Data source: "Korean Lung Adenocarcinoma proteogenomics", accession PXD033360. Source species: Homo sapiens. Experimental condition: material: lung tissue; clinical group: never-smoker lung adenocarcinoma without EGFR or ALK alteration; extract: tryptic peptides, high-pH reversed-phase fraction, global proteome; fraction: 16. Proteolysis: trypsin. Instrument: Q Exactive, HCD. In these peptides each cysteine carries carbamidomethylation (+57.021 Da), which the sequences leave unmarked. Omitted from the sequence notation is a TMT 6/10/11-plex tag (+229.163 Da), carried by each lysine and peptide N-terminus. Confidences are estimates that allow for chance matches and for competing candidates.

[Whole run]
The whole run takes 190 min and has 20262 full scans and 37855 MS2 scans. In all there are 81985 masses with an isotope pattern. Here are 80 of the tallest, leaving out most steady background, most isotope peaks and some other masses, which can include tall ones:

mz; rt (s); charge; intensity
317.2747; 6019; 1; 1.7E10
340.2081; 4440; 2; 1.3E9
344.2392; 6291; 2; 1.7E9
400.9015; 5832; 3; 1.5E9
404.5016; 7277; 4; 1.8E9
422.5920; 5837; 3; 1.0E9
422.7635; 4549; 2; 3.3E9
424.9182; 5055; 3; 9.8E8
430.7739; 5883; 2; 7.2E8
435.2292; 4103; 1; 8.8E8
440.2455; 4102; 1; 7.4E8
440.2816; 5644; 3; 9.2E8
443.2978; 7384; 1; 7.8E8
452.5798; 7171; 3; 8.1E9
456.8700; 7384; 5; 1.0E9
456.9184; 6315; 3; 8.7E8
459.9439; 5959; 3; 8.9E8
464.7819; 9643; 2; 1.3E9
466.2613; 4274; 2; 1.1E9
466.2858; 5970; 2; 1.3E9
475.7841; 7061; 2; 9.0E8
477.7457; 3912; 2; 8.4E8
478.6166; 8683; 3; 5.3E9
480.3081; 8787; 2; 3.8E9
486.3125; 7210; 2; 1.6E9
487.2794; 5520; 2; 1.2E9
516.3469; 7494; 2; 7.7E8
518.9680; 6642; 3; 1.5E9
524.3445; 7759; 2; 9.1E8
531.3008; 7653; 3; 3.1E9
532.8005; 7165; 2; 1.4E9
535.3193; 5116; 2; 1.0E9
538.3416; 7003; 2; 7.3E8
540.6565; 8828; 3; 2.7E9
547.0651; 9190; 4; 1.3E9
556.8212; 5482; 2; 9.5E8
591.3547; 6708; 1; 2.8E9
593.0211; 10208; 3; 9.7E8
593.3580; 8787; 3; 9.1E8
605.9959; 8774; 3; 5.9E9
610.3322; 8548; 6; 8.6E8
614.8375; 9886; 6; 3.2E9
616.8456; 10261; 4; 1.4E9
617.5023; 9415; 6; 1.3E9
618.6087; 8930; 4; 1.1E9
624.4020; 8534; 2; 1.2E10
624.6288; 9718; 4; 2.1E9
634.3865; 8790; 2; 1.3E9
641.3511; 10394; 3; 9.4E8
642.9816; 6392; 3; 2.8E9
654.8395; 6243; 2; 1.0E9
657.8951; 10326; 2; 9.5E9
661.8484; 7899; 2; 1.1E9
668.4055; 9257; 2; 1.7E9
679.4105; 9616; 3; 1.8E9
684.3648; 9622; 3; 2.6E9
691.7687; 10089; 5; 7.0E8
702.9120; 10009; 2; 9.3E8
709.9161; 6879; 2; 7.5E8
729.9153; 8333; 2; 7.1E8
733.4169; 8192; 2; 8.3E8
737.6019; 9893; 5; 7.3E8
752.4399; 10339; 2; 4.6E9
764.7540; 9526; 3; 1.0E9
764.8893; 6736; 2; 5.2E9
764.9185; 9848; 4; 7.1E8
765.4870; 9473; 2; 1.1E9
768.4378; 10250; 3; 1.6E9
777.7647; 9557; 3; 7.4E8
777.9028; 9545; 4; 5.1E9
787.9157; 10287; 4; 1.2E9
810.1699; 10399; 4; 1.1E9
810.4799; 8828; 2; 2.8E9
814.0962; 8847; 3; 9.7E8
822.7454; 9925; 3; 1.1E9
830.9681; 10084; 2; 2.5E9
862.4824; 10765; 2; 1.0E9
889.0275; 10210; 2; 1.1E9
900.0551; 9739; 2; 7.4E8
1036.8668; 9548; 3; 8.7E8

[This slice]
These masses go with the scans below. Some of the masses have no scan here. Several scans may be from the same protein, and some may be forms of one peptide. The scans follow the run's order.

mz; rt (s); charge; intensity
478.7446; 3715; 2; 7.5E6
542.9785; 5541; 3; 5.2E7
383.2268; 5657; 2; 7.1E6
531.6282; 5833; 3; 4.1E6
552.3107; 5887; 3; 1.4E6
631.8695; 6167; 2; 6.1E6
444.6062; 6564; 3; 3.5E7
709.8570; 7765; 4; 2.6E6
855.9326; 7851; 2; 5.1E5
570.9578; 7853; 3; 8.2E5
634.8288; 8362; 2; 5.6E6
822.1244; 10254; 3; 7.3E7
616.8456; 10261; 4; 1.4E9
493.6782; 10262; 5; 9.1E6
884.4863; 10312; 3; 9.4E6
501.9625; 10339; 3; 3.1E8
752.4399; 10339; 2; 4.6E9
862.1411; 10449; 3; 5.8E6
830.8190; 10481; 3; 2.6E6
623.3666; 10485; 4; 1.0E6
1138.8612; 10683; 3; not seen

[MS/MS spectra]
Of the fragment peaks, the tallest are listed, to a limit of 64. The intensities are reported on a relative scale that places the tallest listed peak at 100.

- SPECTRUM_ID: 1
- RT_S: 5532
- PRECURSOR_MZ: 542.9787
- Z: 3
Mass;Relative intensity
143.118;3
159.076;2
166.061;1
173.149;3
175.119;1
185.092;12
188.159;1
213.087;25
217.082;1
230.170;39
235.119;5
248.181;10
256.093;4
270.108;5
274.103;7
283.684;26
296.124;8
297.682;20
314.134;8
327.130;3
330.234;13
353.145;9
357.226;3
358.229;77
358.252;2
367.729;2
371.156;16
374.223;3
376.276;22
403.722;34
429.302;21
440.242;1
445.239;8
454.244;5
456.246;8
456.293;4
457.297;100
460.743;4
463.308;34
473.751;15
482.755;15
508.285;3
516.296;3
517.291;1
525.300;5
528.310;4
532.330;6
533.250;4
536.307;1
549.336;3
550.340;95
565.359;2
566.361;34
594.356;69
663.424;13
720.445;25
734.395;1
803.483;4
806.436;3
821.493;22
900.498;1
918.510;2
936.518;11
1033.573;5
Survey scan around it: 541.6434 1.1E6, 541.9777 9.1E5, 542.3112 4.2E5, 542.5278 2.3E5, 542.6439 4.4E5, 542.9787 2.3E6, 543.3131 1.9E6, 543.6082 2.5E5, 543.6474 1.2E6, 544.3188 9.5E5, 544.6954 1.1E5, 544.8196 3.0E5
Explained peaks:
mz,ion
376.276,y1 +K
463.308,y2 +S
550.340,y3 +S
663.424,y4 +I
720.445,y5 +G
821.493,y6 +T
936.518,y7 +D
1033.573,y8 +P
517.291,y8^2
358.229,b1 +Q
457.297,b2 +V
594.356,b3 +H
297.682,b3^2
806.436,b5 +PD
403.722,b5^2
454.244,b6^2 +T
482.755,b7^2 +G
532.330,y3-H2O
803.483,y6-H2O
918.510,y7-H2O
508.285,y8-H2O^2
445.239,b6-H2O^2
473.751,b7-H2O^2
330.234,a1
429.302,a2
566.361,a3
159.076,TG internal
185.092,PD-CO internal
213.087,PD internal
217.082,DT internal
235.119,HP internal
256.093,DTG-H2O internal
274.103,DTG internal
296.124,PDT-H2O internal
314.134,PDT internal
371.156,PDTG internal
230.170,tag ion
Assignment: QVHPDTGISSK
Reliability: 0.99
Protein: Histone H2B type 1-D (H2BC5, P58876) (or a close relative)

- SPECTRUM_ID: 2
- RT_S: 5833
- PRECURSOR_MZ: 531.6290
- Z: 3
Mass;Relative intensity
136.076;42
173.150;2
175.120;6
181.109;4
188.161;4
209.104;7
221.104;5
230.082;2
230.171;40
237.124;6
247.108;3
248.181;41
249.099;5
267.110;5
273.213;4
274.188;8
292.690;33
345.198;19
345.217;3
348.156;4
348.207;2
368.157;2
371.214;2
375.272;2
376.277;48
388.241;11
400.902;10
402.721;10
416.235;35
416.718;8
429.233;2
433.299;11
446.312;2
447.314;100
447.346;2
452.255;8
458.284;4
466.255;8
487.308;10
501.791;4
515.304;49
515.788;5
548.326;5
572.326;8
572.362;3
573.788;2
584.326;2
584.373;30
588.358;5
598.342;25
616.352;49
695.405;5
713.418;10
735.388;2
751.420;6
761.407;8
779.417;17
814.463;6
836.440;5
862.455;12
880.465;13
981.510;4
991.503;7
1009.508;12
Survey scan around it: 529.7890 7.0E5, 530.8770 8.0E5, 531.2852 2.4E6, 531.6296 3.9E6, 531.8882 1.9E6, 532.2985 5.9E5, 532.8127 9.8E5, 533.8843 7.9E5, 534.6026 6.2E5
Explained peaks:
mz,ion
376.277,y1 +K
447.314,y2 +A
584.373,y3 +H
292.690,y3^2
713.418,y4 +E
814.463,y5 +T
345.198,b1 +D
416.235,b2 +A
515.304,b3 +V
616.352,b4 +T
779.417,b5 +Y
880.465,b6 +T
1009.508,b7 +E
573.788,b8^2 +H
695.405,y4-H2O
348.207,y4-H2O^2
598.342,b4-H2O
761.407,b5-H2O
862.455,b6-H2O
991.503,b7-H2O
388.241,a2
487.308,a3
588.358,a4
751.420,a5
981.510,a7
181.109,HA-CO internal
209.104,HA internal
249.099,EH-H2O internal
267.110,EH internal
368.157,TEH internal
136.076,imm Y
230.171,tag ion
Assignment: DAVTYTEHAK
Reliability: 0.99
Protein: Histone H4 (H4C1, P62805)

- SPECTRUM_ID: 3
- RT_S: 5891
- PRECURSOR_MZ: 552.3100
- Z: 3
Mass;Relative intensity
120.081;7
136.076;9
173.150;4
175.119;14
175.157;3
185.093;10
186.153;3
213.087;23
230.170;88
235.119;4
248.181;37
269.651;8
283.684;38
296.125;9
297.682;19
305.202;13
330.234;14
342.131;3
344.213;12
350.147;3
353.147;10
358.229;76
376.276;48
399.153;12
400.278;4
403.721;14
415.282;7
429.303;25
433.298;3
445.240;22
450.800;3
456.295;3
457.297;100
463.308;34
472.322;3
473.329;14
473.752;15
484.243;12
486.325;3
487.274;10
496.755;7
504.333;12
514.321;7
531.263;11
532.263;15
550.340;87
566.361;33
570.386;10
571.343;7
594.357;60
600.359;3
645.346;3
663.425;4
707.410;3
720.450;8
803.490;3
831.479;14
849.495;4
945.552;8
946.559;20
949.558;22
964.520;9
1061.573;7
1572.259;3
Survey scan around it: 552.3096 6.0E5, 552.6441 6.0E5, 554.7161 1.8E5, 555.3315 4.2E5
Compared with scan 1, the neutral mass is about 27.99 Da heavier. Recurring here: that scan's b3, b3^2, b5^2, y1, y2, y3, y4 and y5. Shifted by that mass, divided by the ion's charge: scan 1's b7^2 to 496.755, y6 to 849.495, y7 to 964.520, y8 to 1061.573.
Explained peaks:
mz,ion
376.276,y1 +K
463.308,y2 +S
550.340,y3 +S
663.425,y4 +I
720.450,y5 +G
849.495,y6 +T[Formyl]
964.520,y7 +D
1061.573,y8 +P
358.229,b1 +Q
457.297,b2 +V
594.357,b3 +H
297.682,b3^2
403.721,b5^2 +PD
496.755,b7^2 +T[Formyl]G
831.479,y6-H2O
473.752,y7-H2O^2
330.234,a1
429.303,a2
566.361,a3
185.093,PD-CO internal
213.087,PD internal
235.119,HP internal
342.131,PDT[Formyl] internal
350.147,HPD internal
399.153,PDT[Formyl]G internal
230.170,tag ion
Assignment: QVHPDT[Formyl]GISSK
Reliability: 0.90
Protein: Histone H2B type 1-D (H2BC5, P58876) (or a close relative)

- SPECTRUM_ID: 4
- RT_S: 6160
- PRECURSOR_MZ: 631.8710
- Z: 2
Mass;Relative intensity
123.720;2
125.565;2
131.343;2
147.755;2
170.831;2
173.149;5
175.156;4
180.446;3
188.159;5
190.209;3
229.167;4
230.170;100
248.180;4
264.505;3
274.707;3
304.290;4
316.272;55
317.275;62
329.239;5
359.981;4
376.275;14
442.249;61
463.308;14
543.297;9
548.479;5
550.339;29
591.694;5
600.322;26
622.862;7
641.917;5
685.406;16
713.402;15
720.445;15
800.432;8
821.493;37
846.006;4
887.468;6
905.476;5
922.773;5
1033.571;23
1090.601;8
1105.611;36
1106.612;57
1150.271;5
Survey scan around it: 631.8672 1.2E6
Against scan 1, this peptide measures about 364.19 Da lighter. The peaks in common include that scan's y1, y2, y3, y5 and y6. Shifted by that mass: scan 1's b5 to 442.249 (b2 here).
Explained peaks:
mz,ion
376.275,y1 +K
463.308,y2 +S
550.339,y3 +S
720.445,y5 +GI
821.493,y6 +T
442.249,b2 +PD
543.297,b3 +T
600.322,b4 +G
713.402,b5 +I
800.432,b6 +S
887.468,b7 +S
685.406,a5
622.862,precursor-H2O^2
230.170,tag ion
Assignment: PDTGISSK
Reliability: 0.99
Protein: Histone H2B type 1-D (H2BC5, P58876) (or a close relative)

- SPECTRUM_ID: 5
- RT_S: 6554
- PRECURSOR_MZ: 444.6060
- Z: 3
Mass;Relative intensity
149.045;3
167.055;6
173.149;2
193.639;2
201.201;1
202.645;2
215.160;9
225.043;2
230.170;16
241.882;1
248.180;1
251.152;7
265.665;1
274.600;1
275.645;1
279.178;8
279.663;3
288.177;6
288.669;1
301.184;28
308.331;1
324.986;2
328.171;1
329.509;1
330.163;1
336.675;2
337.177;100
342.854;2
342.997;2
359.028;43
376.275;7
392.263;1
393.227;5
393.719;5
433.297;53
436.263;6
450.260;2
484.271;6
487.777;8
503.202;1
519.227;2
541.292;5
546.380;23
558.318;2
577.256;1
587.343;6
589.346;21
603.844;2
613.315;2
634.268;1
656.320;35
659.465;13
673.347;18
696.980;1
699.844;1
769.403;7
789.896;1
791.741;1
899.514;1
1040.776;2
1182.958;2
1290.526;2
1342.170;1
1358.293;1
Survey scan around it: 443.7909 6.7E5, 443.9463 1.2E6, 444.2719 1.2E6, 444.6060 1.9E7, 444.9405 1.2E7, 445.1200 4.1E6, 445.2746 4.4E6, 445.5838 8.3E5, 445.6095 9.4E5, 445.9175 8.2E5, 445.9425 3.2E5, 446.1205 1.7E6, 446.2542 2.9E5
Explained peaks:
mz,ion
376.275,y1 +K
433.297,y2 +G
546.380,y3 +L
659.465,y4 +I
193.639,b1^2 +R
251.152,b2^2 +D
558.318,b3 +G
279.663,b3^2
673.347,b4 +D
337.177,b4^2
393.719,b5^2 +I
899.514,b6 +L
450.260,b6^2
484.271,b2-NH3
541.292,b3-NH3
656.320,b4-NH3
328.171,b4-H2O^2
769.403,b5-NH3
230.170,tag ion
Assignment: RDGDILGK
Reliability: 0.99
Protein: 10 kDa heat shock protein, mitochondrial (HSPE1, P61604)

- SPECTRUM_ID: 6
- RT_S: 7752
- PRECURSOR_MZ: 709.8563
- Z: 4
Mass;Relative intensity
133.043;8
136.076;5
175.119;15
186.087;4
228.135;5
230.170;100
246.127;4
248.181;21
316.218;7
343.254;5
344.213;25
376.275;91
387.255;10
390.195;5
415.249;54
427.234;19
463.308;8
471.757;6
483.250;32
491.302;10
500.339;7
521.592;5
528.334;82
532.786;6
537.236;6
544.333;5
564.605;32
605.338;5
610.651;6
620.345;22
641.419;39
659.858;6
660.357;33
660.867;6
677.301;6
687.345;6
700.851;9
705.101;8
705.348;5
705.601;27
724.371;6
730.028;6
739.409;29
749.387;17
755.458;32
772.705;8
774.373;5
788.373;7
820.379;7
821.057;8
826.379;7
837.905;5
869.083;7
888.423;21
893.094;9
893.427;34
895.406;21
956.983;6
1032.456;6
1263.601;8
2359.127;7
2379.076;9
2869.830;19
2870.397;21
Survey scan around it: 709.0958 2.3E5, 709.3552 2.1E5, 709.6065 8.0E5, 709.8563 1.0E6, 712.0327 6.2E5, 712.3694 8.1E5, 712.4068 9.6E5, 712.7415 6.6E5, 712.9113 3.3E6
Explained peaks:
mz,ion
376.275,y1 +K
491.302,y2 +D
620.345,y3 +E
749.387,y4 +E
724.371,y9^2
483.250,y9^3
521.592,y10^3 +D
564.605,y11^3 +E
344.213,b1 +N
415.249,b2 +A
528.334,b3 +I
641.419,b4 +I
755.458,b5 +N
820.379,b18^3
895.406,y12-NH3^2
316.218,a1
387.255,a2
500.339,a3
705.101,precursor-NH3^4
228.135,IN internal
133.043,imm C(cam)
230.170,tag ion
705.348,precursor-NH3^4 isotope
705.601,precursor-NH3^4 2nd isotope
Assignment: NAIINCLDEDRQREEEEDK isolated at M+2
Reliability: 0.99
Protein: MICAL-like protein 1 (MICALL1, Q8N3F8)

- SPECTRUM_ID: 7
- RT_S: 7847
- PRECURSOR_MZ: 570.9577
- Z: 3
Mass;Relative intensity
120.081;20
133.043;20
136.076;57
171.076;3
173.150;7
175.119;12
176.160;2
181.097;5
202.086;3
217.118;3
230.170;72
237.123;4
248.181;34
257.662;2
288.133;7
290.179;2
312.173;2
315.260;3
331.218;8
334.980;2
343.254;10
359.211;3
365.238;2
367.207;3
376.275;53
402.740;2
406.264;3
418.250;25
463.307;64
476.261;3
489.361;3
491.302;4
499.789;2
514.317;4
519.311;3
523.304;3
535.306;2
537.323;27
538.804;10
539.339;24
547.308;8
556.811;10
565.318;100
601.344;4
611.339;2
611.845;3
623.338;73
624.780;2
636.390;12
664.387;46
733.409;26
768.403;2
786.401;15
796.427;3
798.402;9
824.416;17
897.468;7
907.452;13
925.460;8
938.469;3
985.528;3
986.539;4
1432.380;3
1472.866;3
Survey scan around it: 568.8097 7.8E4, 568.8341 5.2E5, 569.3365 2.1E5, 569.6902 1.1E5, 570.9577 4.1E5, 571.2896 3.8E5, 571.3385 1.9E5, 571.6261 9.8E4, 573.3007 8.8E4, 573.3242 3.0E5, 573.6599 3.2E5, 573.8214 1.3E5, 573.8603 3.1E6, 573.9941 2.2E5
Explained peaks:
mz,ion
376.275,y1 +K
463.307,y2 +S
623.338,y3 +C
312.173,y3^2
786.401,y4 +Y
331.218,b1 +T
418.250,b2 +S
565.318,b3 +F
664.387,b4 +V
824.416,b5 +C
925.460,b6 +T
547.308,b3-H2O
907.452,b6-H2O
537.323,a3
636.390,a4
796.427,a5
897.468,a6
120.081,imm F
133.043,imm C(cam)
136.076,imm Y
230.170,tag ion
Assignment: TSFVCTYCSK
Reliability: 0.99
Protein: Vascular endothelial zinc finger 1 (VEZF1, Q14119)

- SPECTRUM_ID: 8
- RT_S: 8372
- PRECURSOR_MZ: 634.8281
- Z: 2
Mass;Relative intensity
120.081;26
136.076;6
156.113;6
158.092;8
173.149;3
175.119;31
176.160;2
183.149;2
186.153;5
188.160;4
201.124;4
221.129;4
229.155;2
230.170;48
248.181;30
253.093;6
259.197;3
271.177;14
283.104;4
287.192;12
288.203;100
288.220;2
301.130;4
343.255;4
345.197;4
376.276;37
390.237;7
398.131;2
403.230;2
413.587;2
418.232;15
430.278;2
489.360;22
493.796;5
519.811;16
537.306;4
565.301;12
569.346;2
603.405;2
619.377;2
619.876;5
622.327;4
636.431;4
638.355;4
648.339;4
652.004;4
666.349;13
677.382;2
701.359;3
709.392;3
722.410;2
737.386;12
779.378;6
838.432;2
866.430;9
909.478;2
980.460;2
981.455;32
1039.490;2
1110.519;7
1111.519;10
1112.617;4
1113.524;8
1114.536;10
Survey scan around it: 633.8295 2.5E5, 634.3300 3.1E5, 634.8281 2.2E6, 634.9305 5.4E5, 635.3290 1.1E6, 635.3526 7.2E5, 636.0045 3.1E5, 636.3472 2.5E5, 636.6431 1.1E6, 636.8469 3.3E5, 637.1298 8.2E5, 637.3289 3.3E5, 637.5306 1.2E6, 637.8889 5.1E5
Explained peaks:
mz,ion
175.119,y1 +R
288.203,y2 +L
403.230,y3 +D
287.192,b1 +G
418.232,b2 +M
565.301,b3 +F
666.349,b4 +T
737.386,b5 +A
866.430,b6 +E
981.455,b7 +D
158.092,y1-NH3
271.177,y2-NH3
648.339,b4-H2O
259.197,a1
390.237,a2
537.306,a3
638.355,a4
709.392,a5
838.432,a6
120.081,imm F
230.170,tag ion
Assignment: GMFTAEDLR
Reliability: 0.99
Protein: V-type proton ATPase subunit F (ATP6V1F, Q16864)

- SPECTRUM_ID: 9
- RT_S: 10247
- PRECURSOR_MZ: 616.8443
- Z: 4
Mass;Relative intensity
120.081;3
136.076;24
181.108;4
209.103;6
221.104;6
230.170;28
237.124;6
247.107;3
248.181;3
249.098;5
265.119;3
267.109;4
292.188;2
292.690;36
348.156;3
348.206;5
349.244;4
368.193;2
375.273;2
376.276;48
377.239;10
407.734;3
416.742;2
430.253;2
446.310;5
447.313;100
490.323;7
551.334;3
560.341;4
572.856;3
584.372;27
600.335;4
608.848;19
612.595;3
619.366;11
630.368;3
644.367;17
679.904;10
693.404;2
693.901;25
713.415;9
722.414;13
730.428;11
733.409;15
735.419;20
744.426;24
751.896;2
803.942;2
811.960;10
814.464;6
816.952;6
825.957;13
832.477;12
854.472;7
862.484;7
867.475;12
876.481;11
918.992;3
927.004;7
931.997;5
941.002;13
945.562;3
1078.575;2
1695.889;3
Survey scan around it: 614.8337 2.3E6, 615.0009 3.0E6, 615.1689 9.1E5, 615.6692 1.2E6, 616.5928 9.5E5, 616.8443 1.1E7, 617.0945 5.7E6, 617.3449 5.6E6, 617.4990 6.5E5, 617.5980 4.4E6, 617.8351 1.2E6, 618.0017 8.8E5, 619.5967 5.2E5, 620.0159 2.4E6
Against scan 2, this peptide measures about 871.48 Da heavier. Shared peaks include that scan's y1, y2, y3, y3^2, y4 and y5.
Explained peaks:
mz,ion
376.276,y1 +K
447.313,y2 +A
584.372,y3 +H
292.690,y3^2
713.415,y4 +E
814.464,y5 +T
407.734,y5^2
1078.575,y7 +TY
816.952,y12^2
377.239,b1 +F
490.323,b2 +L
619.366,b3 +E
733.409,b4 +N
832.477,b5 +V
945.562,b6 +I
551.334,b7^2 +R
608.848,b8^2 +D
644.367,b9^2 +A
693.901,b10^2 +V
744.426,b11^2 +T
825.957,b12^2 +Y
876.481,b13^2 +T
941.002,b14^2 +E
348.206,y4-H2O^2
751.896,y11-NH3^2
600.335,b8-NH3^2
735.419,b11-H2O^2
867.475,b13-H2O^2
931.997,b14-H2O^2
349.244,a1
612.595,precursor-NH3^4
181.108,HA-CO internal
209.103,HA internal
237.124,TY-CO internal
247.107,TY-H2O internal
249.098,EH-H2O internal
265.119,TY internal
267.109,EH internal
120.081,imm F
136.076,imm Y
230.170,tag ion
Assignment: FLENVIRDAVTYTEHAK
Reliability: 0.99
Protein: Histone H4 (H4C1, P62805)

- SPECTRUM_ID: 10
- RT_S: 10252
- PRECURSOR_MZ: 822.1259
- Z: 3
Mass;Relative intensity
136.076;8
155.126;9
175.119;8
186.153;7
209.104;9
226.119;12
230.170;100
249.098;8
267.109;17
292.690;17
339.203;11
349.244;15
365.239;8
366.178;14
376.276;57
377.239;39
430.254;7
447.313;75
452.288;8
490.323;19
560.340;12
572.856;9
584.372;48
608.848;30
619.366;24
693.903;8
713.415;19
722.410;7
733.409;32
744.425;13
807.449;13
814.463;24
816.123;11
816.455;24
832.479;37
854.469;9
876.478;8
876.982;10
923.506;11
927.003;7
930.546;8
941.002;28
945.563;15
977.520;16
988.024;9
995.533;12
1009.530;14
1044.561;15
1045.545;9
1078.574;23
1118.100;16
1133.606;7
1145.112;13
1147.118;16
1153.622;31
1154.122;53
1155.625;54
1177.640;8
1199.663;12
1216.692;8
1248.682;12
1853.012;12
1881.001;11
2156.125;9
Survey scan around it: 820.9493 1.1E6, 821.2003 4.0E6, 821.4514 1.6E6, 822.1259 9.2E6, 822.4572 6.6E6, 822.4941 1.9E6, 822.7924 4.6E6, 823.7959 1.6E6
The same neutral mass as scan 9, at another charge and at about the same time. The peaks in common include scan 9's b14^2, y1, y2, y3, y3^2, y4, y5 and y7.
Explained peaks:
mz,ion
376.276,y1 +K
447.313,y2 +A
584.372,y3 +H
292.690,y3^2
713.415,y4 +E
814.463,y5 +T
977.520,y6 +Y
1078.574,y7 +T
1177.640,y8 +V
1248.682,y9 +A
923.506,y14^2
988.024,y15^2 +E
1044.561,y16^2 +L
377.239,b1 +F
490.323,b2 +L
619.366,b3 +E
733.409,b4 +N
832.479,b5 +V
945.563,b6 +I
1216.692,b8 +RD
608.848,b8^2
693.903,b10^2 +AV
744.425,b11^2 +T
876.478,b13^2 +YT
1881.001,b14 +E
941.002,b14^2
1009.530,b15^2 +H
1199.663,b8-NH3
349.244,a1
1853.012,a14
816.123,precursor-H2O^3
816.455,precursor-NH3^3
209.104,HA internal
249.098,EH-H2O internal
267.109,EH internal
136.076,imm Y
230.170,tag ion
876.982,b13^2 isotope
Assignment: FLENVIRDAVTYTEHAK
Reliability: 0.99
Protein: Histone H4 (H4C1, P62805)

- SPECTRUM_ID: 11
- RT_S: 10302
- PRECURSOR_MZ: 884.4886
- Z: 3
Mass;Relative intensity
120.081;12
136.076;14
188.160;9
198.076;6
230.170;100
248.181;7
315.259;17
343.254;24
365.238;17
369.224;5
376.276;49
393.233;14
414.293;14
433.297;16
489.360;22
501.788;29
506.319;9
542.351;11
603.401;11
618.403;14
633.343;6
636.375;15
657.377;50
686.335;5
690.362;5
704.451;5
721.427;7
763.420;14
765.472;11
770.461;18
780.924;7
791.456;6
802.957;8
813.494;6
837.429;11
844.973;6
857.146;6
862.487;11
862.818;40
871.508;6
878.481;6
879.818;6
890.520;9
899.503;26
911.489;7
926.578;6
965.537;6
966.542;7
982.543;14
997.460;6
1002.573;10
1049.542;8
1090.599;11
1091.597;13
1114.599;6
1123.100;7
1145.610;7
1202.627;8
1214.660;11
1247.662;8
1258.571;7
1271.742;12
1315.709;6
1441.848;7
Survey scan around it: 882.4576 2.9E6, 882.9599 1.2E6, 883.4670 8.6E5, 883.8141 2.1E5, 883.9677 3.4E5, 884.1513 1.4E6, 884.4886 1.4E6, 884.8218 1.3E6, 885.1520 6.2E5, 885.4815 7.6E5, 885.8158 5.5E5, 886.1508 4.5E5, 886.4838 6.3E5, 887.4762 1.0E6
Explained peaks:
mz,ion
376.276,y1 +K
1002.573,y6
501.788,y6^2
393.233,b1 +Y
506.319,b2 +L
763.420,b4 +QE
862.487,b5 +V
1090.599,b7 +ID
791.456,y4-NH3
365.238,a1
120.081,imm F
136.076,imm Y
230.170,tag ion
1091.597,b7 isotope
Assignment: YLQEVIDVLETDGHFREK isolated at M+2
Reliability: 0.75
Other contenders: something unlisted (prob. 0.25)
Protein: Nucleobindin-1 (NUCB1, Q02818), if the peptide is right

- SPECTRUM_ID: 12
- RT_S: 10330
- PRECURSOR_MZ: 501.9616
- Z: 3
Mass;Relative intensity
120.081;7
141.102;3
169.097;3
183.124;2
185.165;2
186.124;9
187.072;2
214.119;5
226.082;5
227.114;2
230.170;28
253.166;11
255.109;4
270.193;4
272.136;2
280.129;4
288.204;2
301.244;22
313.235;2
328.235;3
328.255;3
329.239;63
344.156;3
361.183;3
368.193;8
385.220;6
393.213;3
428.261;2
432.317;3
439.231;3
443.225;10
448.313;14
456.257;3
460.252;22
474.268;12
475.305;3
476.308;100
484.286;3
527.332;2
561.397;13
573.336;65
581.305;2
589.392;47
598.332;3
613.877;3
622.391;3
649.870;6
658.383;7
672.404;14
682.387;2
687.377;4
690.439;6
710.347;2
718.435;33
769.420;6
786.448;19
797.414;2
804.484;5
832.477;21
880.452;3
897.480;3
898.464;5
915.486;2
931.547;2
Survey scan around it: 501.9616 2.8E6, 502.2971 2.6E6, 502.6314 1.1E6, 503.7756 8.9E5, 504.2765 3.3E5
Explained peaks:
mz,ion
460.252,y4
573.336,y5 +I
672.404,y6 +V
786.448,y7 +N
915.486,y8 +E
329.239,b1 +V
476.308,b2 +F
589.392,b3 +L
718.435,b4 +E
832.477,b5 +N
931.547,b6 +V
658.383,b9^2 +IRD
443.225,y4-NH3
769.420,y7-NH3
897.480,y8-H2O
898.464,y8-NH3
649.870,b9-NH3^2
301.244,a1
448.313,a2
561.397,a3
690.439,a4
804.484,a5
186.124,NV-CO internal
187.072,DA internal
214.119,NV internal
270.193,IR internal
272.136,RD internal
385.220,IRD internal
456.257,IRDA internal
484.286,VIRD internal
120.081,imm F
230.170,tag ion
Assignment: VFLENVIRDAV
Reliability: 0.99
Protein: Histone H4 (H4C1, P62805)

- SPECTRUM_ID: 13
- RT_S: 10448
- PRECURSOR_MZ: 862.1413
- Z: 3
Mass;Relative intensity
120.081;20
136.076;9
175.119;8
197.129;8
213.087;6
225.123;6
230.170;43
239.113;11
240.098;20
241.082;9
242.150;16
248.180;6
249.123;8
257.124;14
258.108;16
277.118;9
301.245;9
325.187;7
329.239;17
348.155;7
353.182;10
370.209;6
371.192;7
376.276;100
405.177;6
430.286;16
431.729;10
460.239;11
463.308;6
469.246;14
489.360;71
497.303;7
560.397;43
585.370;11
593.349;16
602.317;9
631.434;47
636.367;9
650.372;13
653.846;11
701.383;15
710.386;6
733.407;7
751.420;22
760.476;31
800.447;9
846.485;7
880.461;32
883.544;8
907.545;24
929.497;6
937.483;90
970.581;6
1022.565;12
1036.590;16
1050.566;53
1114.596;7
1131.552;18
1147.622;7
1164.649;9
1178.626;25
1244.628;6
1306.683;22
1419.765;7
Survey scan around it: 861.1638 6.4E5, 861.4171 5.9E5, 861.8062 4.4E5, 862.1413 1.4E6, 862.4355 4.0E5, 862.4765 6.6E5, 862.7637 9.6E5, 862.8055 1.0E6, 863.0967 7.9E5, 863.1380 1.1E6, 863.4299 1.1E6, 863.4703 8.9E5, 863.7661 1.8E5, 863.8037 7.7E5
Explained peaks:
mz,ion
376.276,y1 +K
489.360,y2 +I
560.397,y3 +A
631.434,y4 +A
760.476,y5 +E
907.545,y6 +F
1036.590,y7 +E
1164.649,y8 +Q
329.239,b1 +V
430.286,b2 +T
593.349,b3 +Y
650.372,b4 +G
751.420,b5 +T
880.461,b6 +E
937.483,b7 +G
1050.566,b8 +L
1178.626,b9 +Q
1306.683,b10 +Q
1419.765,b11 +L
1147.622,y8-NH3
733.407,b5-H2O
301.245,a1
1022.565,a8
240.098,QE-H2O internal
242.150,LQ internal
249.123,EF-CO internal
257.124,QQ internal
258.108,QE internal
277.118,EF internal
348.155,FEA internal
353.182,LQE-H2O internal
370.209,LQQ internal
371.192,LQE internal
405.177,QEF internal
120.081,imm F
136.076,imm Y
230.170,tag ion
Assignment: VTYGTEGLQQLQEFEAAIK isolated at M+1
Reliability: 0.99
Protein: A-kinase anchor protein 9 (AKAP9, Q99996)

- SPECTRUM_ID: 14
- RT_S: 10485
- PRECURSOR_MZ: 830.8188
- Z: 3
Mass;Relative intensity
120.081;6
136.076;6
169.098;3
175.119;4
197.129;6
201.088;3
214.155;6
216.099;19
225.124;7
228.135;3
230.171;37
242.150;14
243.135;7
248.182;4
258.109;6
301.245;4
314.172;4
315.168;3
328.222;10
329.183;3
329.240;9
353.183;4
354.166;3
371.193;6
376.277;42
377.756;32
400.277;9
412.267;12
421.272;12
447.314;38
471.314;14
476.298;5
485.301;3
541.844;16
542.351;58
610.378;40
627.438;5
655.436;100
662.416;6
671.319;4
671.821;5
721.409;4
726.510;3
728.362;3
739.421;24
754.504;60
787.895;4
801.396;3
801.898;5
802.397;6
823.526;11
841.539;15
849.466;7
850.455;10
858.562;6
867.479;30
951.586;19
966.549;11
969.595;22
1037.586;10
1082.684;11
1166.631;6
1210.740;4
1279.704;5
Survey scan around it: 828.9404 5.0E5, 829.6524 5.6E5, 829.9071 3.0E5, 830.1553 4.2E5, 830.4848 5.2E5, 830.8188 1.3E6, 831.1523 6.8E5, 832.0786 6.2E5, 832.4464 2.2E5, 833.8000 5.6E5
Explained peaks:
mz,ion
376.277,y1 +K
447.314,y2 +A
610.378,y3 +Y
739.421,y4 +E
867.479,y5 +Q
966.549,y6 +V
1037.586,y7 +A
1166.631,y8 +E
1279.704,y9 +L
329.240,b1 +V
400.277,b2 +A
471.314,b3 +A
542.351,b4 +A
655.436,b5 +L
754.504,b6 +V
841.539,b7 +S
969.595,b8 +Q
1082.684,b9 +I
1210.740,b10 +Q
721.409,y4-H2O
849.466,y5-H2O
850.455,y5-NH3
823.526,b7-H2O
951.586,b8-H2O
301.245,a1
627.438,a5
726.510,a6
201.088,EA internal
214.155,QI-CO internal
216.099,SQ internal
225.124,LE-H2O internal
228.135,VQ internal
242.150,QI internal
243.135,LE internal
258.109,QE internal
314.172,LEA internal
315.168,VSQ internal
329.183,SQI internal
353.183,QLE-H2O internal
371.193,QLE internal
136.076,imm Y
230.171,tag ion
Assignment: VAAALVSQIQLEAVQEYAK isolated at M+1
Reliability: 0.99
Protein: A-kinase anchor protein 9 (AKAP9, Q99996)

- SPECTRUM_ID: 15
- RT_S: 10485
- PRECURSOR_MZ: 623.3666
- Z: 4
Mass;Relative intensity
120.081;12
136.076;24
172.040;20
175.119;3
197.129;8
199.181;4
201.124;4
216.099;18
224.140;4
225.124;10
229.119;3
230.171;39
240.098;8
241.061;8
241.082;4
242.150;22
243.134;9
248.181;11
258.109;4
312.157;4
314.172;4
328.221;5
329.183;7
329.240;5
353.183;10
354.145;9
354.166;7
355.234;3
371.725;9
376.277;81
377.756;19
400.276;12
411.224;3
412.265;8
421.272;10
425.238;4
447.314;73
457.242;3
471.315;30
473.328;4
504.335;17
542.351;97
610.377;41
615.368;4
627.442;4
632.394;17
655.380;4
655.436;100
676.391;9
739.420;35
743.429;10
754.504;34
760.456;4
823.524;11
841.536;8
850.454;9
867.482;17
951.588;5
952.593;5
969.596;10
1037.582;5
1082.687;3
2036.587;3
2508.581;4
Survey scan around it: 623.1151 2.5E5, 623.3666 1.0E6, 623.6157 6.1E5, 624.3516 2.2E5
Explained peaks:
mz,ion
376.277,y1 +K
447.314,y2 +A
610.377,y3 +Y
739.420,y4 +E
867.482,y5 +Q
1037.582,y7 +AV
329.240,b1 +V
400.276,b2 +A
471.315,b3 +A
542.351,b4 +A
655.436,b5 +L
754.504,b6 +V
841.536,b7 +S
969.596,b8 +Q
1082.687,b9 +I
850.454,y5-NH3
425.238,y5-H2O^2
823.524,b7-H2O
951.588,b8-H2O
627.442,a5
216.099,SQ internal
225.124,LE-H2O internal
240.098,QE-H2O internal
242.150,QI internal
243.134,LE internal
258.109,QE internal
314.172,LEA internal
329.183,SQI internal
355.234,IQL internal
457.242,SQIQ internal
136.076,imm Y
230.171,tag ion
952.593,b8-H2O isotope
Assignment: VAAALVSQIQLEAVQEYAK isolated at M+1
Reliability: 0.99
Protein: A-kinase anchor protein 9 (AKAP9, Q99996)

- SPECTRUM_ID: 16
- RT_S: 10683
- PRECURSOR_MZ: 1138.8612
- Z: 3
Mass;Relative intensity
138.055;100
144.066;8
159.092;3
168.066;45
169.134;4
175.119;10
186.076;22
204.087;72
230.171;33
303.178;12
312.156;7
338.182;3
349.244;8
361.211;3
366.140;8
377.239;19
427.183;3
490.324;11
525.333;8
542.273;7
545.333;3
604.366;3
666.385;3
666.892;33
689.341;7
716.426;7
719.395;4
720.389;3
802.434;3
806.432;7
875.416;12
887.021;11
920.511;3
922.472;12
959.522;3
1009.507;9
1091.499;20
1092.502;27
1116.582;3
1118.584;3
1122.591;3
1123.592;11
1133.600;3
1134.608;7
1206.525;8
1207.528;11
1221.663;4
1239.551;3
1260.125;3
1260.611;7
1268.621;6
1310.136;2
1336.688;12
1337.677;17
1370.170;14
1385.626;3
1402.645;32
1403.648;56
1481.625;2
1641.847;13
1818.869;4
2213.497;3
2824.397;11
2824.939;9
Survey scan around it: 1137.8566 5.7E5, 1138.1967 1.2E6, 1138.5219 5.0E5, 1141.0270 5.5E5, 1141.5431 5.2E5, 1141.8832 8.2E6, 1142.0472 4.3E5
Explained peaks: no assignments
Assignment: no peptide assigned

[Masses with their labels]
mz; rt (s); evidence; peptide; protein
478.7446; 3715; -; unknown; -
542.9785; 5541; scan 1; QVHPDTGISSK; H2BC5 (or a close relative)
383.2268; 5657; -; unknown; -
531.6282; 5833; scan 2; DAVTYTEHAK; H4C1
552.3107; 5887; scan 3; QVHPDT[Formyl]GISSK; H2BC5 (or a close relative)
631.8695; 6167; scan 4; PDTGISSK; H2BC5 (or a close relative)
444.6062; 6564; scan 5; RDGDILGK; HSPE1
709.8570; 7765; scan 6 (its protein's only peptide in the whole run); NAIINCLDEDRQREEEEDK isolated at M+2; MICALL1 (rests on one peptide)
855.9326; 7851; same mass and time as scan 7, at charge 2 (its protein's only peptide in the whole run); TSFVCTYCSK; VEZF1 (rests on one peptide)
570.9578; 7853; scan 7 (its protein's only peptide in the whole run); TSFVCTYCSK; VEZF1 (rests on one peptide)
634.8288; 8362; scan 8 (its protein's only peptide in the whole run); GMFTAEDLR; ATP6V1F (rests on one peptide)
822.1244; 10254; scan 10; FLENVIRDAVTYTEHAK; H4C1
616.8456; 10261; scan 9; FLENVIRDAVTYTEHAK; H4C1
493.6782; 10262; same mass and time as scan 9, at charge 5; FLENVIRDAVTYTEHAK; H4C1
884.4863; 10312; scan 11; YLQEVIDVLETDGHFREK isolated at M+2 (uncertain); NUCB1, if the peptide is right
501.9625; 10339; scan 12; VFLENVIRDAV; H4C1
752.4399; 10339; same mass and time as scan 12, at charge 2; VFLENVIRDAV; H4C1
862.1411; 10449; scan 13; VTYGTEGLQQLQEFEAAIK isolated at M+1; AKAP9
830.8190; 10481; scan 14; VAAALVSQIQLEAVQEYAK isolated at M+1; AKAP9
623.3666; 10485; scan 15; VAAALVSQIQLEAVQEYAK isolated at M+1; AKAP9
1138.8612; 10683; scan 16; unknown; -

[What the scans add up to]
- Scans 1, 3 and 4: 2 peptides of Histone H2B type 1-D (H2BC5, P58876). These scans cover residues 48-58 of its 126 residues. Each could also come from a close relative.
- Scans 2, 9, 10 and 12: 3 peptides of Histone H4 (H4C1, P62805). These scans cover residues 61-78 of its 103 residues.
- Scans 13, 14 and 15: 2 peptides of A-kinase anchor protein 9 (AKAP9, Q99996). These scans cover residues 183-201 and 2551-2569 of its 3907 residues.